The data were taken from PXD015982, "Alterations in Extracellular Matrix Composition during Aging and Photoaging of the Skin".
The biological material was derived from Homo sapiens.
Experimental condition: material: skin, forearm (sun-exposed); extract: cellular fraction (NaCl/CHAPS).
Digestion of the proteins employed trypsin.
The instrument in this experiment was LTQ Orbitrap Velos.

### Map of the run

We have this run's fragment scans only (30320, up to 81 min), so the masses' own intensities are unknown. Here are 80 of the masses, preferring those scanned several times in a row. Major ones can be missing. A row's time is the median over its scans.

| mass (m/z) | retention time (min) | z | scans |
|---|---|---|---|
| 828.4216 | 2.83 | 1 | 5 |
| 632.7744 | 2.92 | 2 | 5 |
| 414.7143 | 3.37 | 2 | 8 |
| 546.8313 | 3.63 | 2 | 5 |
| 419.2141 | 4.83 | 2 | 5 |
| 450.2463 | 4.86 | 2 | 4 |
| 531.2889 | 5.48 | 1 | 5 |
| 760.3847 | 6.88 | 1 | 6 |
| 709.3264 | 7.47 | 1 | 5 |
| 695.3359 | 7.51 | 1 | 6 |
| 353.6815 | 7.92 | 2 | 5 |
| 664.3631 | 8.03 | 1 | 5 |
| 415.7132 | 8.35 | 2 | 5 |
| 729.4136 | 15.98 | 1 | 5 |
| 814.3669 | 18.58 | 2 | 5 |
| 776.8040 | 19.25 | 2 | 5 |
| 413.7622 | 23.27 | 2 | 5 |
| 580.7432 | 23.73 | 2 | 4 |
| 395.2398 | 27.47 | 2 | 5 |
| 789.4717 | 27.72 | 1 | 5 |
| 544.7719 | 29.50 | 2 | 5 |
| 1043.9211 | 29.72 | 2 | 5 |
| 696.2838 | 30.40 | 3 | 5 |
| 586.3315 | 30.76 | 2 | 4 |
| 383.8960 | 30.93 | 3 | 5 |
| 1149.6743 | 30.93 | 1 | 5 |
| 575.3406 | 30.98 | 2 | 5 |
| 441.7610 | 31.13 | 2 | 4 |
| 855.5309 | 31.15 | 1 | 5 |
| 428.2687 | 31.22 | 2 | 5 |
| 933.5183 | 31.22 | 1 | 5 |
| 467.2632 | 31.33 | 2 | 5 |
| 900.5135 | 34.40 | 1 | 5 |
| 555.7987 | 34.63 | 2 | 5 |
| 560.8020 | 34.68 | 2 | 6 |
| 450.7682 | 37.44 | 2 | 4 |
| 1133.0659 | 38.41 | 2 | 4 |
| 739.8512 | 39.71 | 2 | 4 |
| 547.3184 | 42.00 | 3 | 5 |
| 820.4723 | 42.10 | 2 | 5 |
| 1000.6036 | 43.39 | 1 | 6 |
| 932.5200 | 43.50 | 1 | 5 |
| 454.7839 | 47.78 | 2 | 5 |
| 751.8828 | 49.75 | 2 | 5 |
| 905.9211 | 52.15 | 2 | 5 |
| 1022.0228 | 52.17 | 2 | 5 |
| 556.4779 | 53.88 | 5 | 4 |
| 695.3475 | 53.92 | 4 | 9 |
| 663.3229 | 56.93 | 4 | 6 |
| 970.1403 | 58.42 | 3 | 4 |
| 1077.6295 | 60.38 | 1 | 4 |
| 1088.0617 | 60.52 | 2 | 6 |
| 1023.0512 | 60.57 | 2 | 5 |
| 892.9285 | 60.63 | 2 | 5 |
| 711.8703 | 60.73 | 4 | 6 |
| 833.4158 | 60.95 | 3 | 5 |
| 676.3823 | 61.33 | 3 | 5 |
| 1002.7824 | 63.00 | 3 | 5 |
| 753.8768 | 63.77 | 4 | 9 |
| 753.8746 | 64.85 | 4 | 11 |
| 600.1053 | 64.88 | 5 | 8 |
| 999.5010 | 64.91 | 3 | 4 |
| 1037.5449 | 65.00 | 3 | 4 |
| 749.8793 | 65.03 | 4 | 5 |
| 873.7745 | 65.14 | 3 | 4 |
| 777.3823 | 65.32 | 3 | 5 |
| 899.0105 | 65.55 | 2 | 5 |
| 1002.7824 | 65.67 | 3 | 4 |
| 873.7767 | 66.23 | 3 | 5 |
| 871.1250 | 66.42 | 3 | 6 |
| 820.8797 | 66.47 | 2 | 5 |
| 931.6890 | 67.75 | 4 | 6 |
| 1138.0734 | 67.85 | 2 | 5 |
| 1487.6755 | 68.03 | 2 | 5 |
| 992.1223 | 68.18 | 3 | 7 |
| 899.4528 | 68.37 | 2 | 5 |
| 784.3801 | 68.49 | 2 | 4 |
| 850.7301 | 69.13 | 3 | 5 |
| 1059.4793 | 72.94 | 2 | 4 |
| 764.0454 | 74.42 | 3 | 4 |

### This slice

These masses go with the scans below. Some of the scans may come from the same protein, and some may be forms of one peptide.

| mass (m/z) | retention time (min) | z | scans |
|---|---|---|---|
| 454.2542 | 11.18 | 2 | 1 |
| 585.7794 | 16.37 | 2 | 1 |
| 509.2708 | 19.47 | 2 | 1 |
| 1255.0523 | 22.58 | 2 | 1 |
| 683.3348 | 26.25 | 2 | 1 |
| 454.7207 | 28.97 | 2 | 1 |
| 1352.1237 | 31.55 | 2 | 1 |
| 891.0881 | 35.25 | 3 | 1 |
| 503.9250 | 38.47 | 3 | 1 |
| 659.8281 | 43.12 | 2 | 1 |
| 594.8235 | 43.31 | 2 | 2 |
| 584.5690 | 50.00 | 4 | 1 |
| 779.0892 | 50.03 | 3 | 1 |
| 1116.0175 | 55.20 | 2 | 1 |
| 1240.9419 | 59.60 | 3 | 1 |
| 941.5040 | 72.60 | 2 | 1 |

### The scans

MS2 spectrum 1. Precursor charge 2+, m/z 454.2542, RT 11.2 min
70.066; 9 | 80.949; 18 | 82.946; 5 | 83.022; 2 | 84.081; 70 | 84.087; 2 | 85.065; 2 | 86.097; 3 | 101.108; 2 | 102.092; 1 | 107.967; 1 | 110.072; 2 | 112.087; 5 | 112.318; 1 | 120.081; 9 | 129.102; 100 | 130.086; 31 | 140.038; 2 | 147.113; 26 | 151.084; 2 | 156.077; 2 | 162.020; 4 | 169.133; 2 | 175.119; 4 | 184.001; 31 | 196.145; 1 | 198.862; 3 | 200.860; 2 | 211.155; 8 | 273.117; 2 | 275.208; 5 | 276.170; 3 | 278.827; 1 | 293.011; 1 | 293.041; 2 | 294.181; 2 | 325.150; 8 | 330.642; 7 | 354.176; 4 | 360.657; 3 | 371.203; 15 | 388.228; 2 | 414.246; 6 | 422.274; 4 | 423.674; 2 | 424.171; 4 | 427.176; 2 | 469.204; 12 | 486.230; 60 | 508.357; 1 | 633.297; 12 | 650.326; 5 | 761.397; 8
ID: RVDDFKK - probable, 95%
Source protein: Caveolae-associated protein 1 (CAVIN1, Q6NZI2)
Ions assigned:
147.113,y1 +K
275.208,y2 +K
422.274,y3 +F
371.203,b3 +RVD
486.230,b4 +D
633.297,b5 +F
761.397,b6 +K
129.102,y1-H2O
130.086,y1-NH3
354.176,b3-NH3
469.204,b4-NH3
84.081,K-NH3 immonium
101.108,K immonium
112.087,R-NH3 immonium
120.081,F immonium

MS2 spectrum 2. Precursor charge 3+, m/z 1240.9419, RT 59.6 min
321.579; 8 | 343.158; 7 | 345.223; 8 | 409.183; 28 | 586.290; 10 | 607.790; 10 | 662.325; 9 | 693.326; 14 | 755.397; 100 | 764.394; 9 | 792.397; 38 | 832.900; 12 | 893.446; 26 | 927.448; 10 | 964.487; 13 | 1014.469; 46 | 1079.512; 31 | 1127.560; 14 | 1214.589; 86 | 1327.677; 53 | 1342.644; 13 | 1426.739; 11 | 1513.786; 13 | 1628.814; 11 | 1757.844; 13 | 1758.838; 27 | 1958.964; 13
ID: HVGDLGNVTADKDGVADVSIEDSVISLSGDHC[Carbamidomethyl]IIGR - secure, 99%
Source protein: Superoxide dismutase [Cu-Zn] (SOD1, P00441)
Ions assigned:
345.223,y3 +IGR
755.397,y6 +HC[Carbamidomethyl]I
927.448,y8 +GD
1014.469,y9 +S
1127.560,y10 +L
1214.589,y11 +S
607.790,y11²⁺
1327.677,y12 +I
1426.739,y13 +V
1513.786,y14 +S
1628.814,y15 +D
1757.844,y16 +E
409.183,b4
693.326,b7 +LGN
792.397,b8 +V
893.446,b9 +T
964.487,b10 +A
1079.512,b11 +D
832.900,b17²⁺
343.158,int(GDLG)

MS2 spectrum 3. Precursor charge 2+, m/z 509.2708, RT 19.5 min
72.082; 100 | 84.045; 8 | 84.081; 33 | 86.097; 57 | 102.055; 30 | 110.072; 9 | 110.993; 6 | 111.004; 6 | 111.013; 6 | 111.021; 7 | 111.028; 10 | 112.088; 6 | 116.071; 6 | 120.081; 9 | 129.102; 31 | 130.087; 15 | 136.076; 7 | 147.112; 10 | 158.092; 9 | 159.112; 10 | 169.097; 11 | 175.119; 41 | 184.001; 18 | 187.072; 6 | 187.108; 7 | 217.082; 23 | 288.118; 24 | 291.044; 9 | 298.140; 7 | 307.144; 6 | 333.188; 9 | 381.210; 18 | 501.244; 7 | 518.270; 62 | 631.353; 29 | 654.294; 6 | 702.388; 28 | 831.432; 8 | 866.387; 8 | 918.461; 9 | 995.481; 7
ID: VSEALGQGTR - secure, 99%
Source protein: Dermokine (DMKN, Q6E0U4)
Ions assigned:
175.119,y1 +R
333.188,y3 +GT
518.270,y5 +GQ
631.353,y6 +L
702.388,y7 +A
831.432,y8 +E
918.461,y9 +S
187.108,b2 +VS
158.092,y1-NH3
501.244,y5-NH3
169.097,b2-H2O
298.140,b3-H2O
159.112,a2
217.082,int(SE)
288.118,int(SEA)
72.082,V immonium
84.045,E-H2O immonium
86.097,L/I immonium
102.055,E immonium
112.088,R-NH3 immonium

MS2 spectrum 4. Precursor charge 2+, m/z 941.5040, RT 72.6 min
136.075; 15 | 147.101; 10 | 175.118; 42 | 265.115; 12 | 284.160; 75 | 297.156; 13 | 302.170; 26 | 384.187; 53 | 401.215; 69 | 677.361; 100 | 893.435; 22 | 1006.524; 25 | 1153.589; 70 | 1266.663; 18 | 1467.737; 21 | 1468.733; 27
ID: STLINSLFLTDLYPER - secure, 99%
Source protein: Septin-2 (SEPTIN2, Q15019)
Ions assigned:
175.118,y1 +R
401.215,y3 +PE
677.361,y5 +LY
893.435,y7 +TD
1006.524,y8 +L
1153.589,y9 +F
1266.663,y10 +L
1467.737,y12 +NS
302.170,b3 +STL
384.187,y3-NH3
284.160,b3-H2O
136.075,Y immonium
1468.733,y12 M+1

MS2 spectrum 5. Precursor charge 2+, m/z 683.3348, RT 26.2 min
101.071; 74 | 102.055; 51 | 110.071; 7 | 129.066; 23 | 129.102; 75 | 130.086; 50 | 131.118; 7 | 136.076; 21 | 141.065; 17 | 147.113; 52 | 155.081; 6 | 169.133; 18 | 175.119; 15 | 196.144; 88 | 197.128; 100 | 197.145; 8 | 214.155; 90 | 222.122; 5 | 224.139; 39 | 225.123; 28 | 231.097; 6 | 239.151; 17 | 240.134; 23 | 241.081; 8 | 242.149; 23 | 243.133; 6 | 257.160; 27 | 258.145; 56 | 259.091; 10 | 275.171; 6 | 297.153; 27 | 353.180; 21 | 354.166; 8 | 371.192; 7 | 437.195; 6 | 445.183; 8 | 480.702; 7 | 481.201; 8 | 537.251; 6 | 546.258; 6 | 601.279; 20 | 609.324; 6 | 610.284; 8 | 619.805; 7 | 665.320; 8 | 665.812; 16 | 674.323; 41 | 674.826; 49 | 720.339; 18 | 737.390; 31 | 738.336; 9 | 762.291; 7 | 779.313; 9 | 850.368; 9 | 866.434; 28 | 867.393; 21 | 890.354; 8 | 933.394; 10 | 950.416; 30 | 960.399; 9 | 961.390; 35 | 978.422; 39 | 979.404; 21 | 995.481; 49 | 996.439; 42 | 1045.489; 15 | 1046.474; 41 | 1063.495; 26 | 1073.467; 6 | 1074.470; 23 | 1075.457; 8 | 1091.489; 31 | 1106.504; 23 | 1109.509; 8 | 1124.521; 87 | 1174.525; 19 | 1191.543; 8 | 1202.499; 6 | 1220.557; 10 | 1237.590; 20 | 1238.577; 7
ID: QLEQYMGQRGR - probable, 90%
Source protein: Spermatogenesis-associated protein 31C1 (SPATA31C1, P0DKV0)
Ions assigned:
175.119,y1 +R
995.481,y8
1124.521,y9 +E
1237.590,y10 +L
242.149,b2 +QL
371.192,b3 +E
850.368,b7
978.422,b8 +Q
1191.543,b10 +RG
1106.504,y9-H2O
224.139,b2-H2O
225.123,b2-NH3
353.180,b3-H2O
354.166,b3-NH3
961.390,b8-NH3
1174.525,b10-NH3
101.071,a1
214.155,a2
674.323,p-H2O²⁺
674.826,p-NH3²⁺
102.055,E immonium
136.076,Y immonium

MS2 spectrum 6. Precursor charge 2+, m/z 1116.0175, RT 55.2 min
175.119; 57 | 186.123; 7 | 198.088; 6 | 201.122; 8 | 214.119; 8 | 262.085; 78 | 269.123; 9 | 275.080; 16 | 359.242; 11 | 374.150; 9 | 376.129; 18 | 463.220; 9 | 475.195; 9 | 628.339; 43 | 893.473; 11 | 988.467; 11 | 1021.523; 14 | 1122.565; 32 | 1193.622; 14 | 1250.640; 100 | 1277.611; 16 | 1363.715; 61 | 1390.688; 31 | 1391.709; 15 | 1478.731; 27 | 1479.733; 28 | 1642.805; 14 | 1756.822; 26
ID: TC[Carbamidomethyl]NVDYDIGATQC[Carbamidomethyl]NFILAR - secure, 99%
Source protein: Adipocyte enhancer-binding protein 1 (AEBP1, Q8IUX7)
Ions assigned:
175.119,y1 +R
359.242,y3 +LA
893.473,y7
1021.523,y8 +Q
1122.565,y9 +T
1193.622,y10 +A
1250.640,y11 +G
1363.715,y12 +I
1478.731,y13 +D
1756.822,y15 +DY
262.085,b2 +TC[Carbamidomethyl]
376.129,b3 +N
475.195,b4 +V
186.123,int(NV-CO)
214.119,int(NV)
275.080,int(C[Carbamidomethyl]N)
374.150,int(C[Carbamidomethyl]NV)
1479.733,y13 M+1

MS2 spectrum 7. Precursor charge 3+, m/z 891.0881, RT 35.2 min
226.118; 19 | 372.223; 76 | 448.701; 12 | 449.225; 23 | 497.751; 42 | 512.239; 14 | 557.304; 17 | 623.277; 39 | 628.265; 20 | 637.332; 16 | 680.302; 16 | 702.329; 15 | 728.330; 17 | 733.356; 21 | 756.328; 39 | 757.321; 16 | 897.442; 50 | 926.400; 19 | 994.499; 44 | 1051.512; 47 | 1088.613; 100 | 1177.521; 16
ID: GAP[Oxidation]GDRGEP[Oxidation]GPPGPAGFAGPPGADGQPGAK - outside chance, 30%
Source protein: Collagen alpha-1(I) chain (COL1A1, P02452), if the peptide is right
Ions assigned:
372.223,y4
557.304,y6 +GQ
897.442,y10
449.225,y10²⁺
994.499,y11 +P
497.751,y11²⁺
1051.512,y12 +G
756.328,b8
926.400,b10 +P[Oxidation]G
1177.521,b13 +PPG
728.330,a8
226.118,int(QP)
628.265,int(P[Oxidation]GDRGE)

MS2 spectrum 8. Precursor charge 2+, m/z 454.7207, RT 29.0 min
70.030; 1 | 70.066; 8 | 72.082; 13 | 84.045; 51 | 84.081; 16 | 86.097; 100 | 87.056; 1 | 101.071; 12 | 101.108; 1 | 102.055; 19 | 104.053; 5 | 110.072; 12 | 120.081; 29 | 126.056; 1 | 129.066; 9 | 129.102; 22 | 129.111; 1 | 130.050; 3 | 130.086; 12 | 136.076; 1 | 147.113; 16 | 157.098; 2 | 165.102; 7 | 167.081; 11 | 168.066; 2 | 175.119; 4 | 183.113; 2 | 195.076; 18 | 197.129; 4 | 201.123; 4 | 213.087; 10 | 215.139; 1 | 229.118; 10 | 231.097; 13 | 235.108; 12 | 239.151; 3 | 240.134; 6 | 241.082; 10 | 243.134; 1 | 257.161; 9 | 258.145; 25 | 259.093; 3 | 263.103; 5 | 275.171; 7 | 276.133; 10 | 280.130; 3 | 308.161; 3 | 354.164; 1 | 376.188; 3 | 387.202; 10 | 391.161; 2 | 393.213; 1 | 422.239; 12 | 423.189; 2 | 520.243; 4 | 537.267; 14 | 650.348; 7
ID: EELDFQK - secure, 99%
Source protein: Prelamin-A/C (LMNA, P02545)
Ions assigned:
147.113,y1 +K
275.171,y2 +Q
422.239,y3 +F
537.267,y4 +D
650.348,y5 +L
259.093,b2 +EE
129.102,y1-H2O
130.086,y1-NH3
257.161,y2-H2O
258.145,y2-NH3
520.243,y4-NH3
241.082,b2-H2O
354.164,b3-H2O
102.055,a1
231.097,a2
201.123,int(LD-CO)
215.139,int(EL-CO)
229.118,int(LD)
235.108,int(DF-CO)
243.134,int(EL)
263.103,int(DF)
276.133,int(FQ)
376.188,int(LDF)
391.161,int(DFQ)
84.045,E-H2O immonium
84.081,K-NH3 immonium
86.097,L/I immonium
101.071,Q immonium
101.108,K immonium
120.081,F immonium

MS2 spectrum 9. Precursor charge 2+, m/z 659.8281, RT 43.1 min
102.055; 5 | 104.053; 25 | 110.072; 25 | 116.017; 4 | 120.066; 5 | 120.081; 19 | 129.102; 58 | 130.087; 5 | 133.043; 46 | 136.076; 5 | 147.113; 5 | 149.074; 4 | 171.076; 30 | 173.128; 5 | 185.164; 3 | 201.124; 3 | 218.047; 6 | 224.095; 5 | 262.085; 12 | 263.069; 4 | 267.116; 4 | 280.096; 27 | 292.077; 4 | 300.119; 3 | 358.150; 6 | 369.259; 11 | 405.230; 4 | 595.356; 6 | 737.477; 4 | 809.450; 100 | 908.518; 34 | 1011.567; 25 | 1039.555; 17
ID: no peptide assigned

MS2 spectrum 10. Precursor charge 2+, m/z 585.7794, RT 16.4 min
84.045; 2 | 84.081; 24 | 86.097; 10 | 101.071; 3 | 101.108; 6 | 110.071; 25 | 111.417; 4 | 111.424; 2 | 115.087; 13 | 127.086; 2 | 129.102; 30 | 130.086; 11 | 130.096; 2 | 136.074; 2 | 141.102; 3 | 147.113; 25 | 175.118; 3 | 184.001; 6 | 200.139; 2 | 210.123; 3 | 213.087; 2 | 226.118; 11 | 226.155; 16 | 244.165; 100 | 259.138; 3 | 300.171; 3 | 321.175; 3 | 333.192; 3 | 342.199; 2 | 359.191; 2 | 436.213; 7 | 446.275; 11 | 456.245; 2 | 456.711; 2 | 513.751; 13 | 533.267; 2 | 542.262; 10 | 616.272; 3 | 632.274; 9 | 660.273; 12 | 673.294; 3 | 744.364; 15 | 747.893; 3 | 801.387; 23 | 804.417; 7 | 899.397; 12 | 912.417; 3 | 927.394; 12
ID: no confident match

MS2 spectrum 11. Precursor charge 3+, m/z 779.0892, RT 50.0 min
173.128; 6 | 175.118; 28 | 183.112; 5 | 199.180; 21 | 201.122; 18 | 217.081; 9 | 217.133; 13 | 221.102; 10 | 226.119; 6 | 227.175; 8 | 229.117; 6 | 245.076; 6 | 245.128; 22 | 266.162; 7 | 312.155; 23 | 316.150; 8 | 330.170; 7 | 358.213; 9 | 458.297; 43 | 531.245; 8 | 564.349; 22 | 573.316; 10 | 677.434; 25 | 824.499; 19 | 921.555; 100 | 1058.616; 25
ID: ILQHKDELNADHPFIYIIR - probable, 90%
Source protein: Serpin B5 (SERPINB5, P36952)
Ions assigned:
175.118,y1 +R
564.349,y4 +YII
677.434,y5 +I
824.499,y6 +F
921.555,y7 +P
1058.616,y8 +H
227.175,b2 +IL
199.180,a2
217.081,int(DE-CO)
217.133,int(PF-CO)
245.076,int(DE)
245.128,int(PF)
266.162,int(HK)
358.213,int(PFI)

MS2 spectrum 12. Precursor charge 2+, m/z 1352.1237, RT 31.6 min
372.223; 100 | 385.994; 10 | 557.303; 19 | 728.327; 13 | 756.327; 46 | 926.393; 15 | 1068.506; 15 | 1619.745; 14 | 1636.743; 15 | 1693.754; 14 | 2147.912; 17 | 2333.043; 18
ID: GAP[Oxidation]GDRGEP[Oxidation]GPP[Oxidation]GPAGFAGPP[Oxidation]GADGQPGAK - outside chance, 30%
Source protein: Collagen alpha-1(I) chain (COL1A1, P02452), if the peptide is right
Ions assigned:
372.223,y4
557.303,y6 +GQ
756.327,b8
926.393,b10 +P[Oxidation]G
1636.743,b18
1693.754,b19 +G
728.327,a8

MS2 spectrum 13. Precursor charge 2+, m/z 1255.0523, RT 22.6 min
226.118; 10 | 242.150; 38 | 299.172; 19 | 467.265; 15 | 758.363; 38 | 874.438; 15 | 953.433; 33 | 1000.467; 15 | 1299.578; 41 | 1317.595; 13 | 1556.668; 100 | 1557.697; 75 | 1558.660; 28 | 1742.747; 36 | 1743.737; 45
ID: GDAGPAGP[Oxidation]KGEP[Oxidation]GSP[Oxidation]GENGAP[Oxidation]GQMGPR - outside chance, 15% or GDAGP[Oxidation]AGPKGEP[Oxidation]GSP[Oxidation]GENGAP[Oxidation]GQMGPR - outside chance, 15%
Source protein: Collagen alpha-1(I) chain (COL1A1, P02452), if the peptide is right
Ions assigned for the leading candidate:
758.363,y7
1000.467,y10 +NGA
1299.578,y13 +P[Oxidation]GE
1556.668,y16 +P[Oxidation]GS
1742.747,y18 +GE
953.433,b11
226.118,int(AGP)
242.150,int(P[Oxidation]K)
299.172,int(GP[Oxidation]K)
467.265,int(PAGP[Oxidation]K)
1743.737,y18 M+1

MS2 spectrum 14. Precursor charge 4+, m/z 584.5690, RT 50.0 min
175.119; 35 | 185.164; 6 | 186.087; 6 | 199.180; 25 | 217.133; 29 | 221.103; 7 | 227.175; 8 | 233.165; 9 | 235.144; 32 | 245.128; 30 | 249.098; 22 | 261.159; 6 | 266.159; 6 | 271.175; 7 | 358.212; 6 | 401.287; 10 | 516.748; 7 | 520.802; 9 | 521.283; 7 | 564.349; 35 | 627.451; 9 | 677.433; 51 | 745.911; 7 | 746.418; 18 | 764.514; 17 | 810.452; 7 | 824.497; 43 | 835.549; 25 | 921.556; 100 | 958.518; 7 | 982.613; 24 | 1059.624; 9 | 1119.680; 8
The same neutral mass as scan 11, at another charge and at about the same time. Recurring here: that scan's b2, y1, y4, y5, y6 and y7.
ID: ILQHKDELNADHPFIYIIR - probable, 90%
Source protein: Serpin B5 (SERPINB5, P36952)
Ions assigned:
175.119,y1 +R
401.287,y3 +II
564.349,y4 +Y
677.433,y5 +I
824.497,y6 +F
921.556,y7 +P
227.175,b2 +IL
271.175,y2-NH3
199.180,a2
186.087,int(NA)
217.133,int(PF-CO)
233.165,int(FI-CO)
245.128,int(PF)
261.159,int(FI)
266.159,int(HK)
358.212,int(PFI)
Looks chimeric with: YVGGQEHFAHLLILR, 3+, precursor 584.99. Ions: y5 627.451, y6 764.514, y7 835.549, y8 982.613, y9 1119.680

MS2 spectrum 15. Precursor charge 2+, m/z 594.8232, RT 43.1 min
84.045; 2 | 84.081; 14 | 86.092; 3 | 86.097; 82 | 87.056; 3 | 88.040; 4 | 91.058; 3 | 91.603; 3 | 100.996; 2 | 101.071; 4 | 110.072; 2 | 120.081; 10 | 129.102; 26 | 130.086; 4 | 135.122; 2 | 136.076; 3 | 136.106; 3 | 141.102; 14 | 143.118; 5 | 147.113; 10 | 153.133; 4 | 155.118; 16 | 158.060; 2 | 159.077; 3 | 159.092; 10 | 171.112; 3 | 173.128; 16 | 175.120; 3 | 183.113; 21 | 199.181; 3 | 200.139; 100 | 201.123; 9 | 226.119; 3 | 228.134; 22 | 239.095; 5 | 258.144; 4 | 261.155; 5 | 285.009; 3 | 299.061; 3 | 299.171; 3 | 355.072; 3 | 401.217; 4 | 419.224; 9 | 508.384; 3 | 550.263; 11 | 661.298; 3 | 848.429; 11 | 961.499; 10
ID: NIIGLQMGTNK - secure, 99%
Source protein: Calponin-1 (CNN1, P51911)
Ions assigned:
147.113,y1 +K
261.155,y2 +N
419.224,y4 +GT
550.263,y5 +M
848.429,y8 +GLQ
228.134,b2 +NI
129.102,y1-H2O
130.086,y1-NH3
401.217,y4-H2O
661.298,y6-NH3
87.056,a1
200.139,a2
143.118,int(IG-CO)
159.077,int(GT)
171.112,int(IG)
299.171,int(GLQ)
84.045,Q-NH3 immonium
84.081,K-NH3 immonium
86.097,L/I immonium
101.071,Q immonium

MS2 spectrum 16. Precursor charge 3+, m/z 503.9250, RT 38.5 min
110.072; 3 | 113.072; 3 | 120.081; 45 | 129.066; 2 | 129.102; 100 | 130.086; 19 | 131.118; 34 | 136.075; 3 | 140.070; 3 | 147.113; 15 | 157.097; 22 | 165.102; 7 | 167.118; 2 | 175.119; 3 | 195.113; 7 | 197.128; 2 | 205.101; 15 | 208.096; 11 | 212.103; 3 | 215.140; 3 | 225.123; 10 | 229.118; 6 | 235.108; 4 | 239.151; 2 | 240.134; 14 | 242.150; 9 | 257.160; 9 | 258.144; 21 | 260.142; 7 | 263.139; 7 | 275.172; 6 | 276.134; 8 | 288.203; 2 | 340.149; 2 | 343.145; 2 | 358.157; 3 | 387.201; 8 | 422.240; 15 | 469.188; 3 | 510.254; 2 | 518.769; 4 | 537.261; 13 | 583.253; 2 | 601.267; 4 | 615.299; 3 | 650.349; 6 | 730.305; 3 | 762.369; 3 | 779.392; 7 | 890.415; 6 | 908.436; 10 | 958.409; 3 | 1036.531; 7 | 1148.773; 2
Compared with scan 8, this peptide measures about 601.33 Da heavier. Shared peaks include that scan's y1, y2, y3, y4 and y5.
ID: LQTMKEELDFQK - secure, 99%
Source protein: Prelamin-A/C (LMNA, P02545)
Ions assigned:
147.113,y1 +K
275.172,y2 +Q
422.240,y3 +F
537.261,y4 +D
650.349,y5 +L
779.392,y6 +E
908.436,y7 +E
1036.531,y8 +K
518.769,y8²⁺
242.150,b2 +LQ
129.102,y1-H2O
130.086,y1-NH3
257.160,y2-H2O
258.144,y2-NH3
762.369,y6-NH3
510.254,y8-NH3²⁺
225.123,b2-NH3
120.081,F immonium

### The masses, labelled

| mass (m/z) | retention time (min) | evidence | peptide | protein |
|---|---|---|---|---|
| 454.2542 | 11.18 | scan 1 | RVDDFKK | CAVIN1 |
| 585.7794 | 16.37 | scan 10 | unknown | - |
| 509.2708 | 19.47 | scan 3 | VSEALGQGTR | DMKN |
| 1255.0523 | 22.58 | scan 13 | GDAGPAGP[Oxidation]KGEP[Oxidation]GSP[Oxidation]GENGAP[Oxidation]GQMGPR (only a guess) | COL1A1, if the peptide is right |
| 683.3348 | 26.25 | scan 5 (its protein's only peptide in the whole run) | QLEQYMGQRGR | SPATA31C1 (rests on one peptide) |
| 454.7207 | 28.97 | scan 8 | EELDFQK | LMNA |
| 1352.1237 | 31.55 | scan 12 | GAP[Oxidation]GDRGEP[Oxidation]GPP[Oxidation]GPAGFAGPP[Oxidation]GADGQPGAK (only a guess) | COL1A1, if the peptide is right |
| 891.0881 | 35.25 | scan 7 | GAP[Oxidation]GDRGEP[Oxidation]GPPGPAGFAGPPGADGQPGAK (only a guess) | COL1A1, if the peptide is right |
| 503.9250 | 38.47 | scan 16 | LQTMKEELDFQK | LMNA |
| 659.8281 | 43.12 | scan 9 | unknown | - |
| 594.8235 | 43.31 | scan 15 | NIIGLQMGTNK | CNN1 |
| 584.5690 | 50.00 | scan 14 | ILQHKDELNADHPFIYIIR | SERPINB5 |
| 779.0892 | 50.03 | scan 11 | ILQHKDELNADHPFIYIIR | SERPINB5 |
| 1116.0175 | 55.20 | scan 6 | TC[Carbamidomethyl]NVDYDIGATQC[Carbamidomethyl]NFILAR | AEBP1 |
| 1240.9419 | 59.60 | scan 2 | HVGDLGNVTADKDGVADVSIEDSVISLSGDHC[Carbamidomethyl]IIGR | SOD1 |
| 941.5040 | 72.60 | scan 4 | STLINSLFLTDLYPER | SEPTIN2 |

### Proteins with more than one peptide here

- Scans 8 and 16: 2 peptides of Prelamin-A/C (LMNA, P02545). These scans cover residues 197-208 of its 664 residues.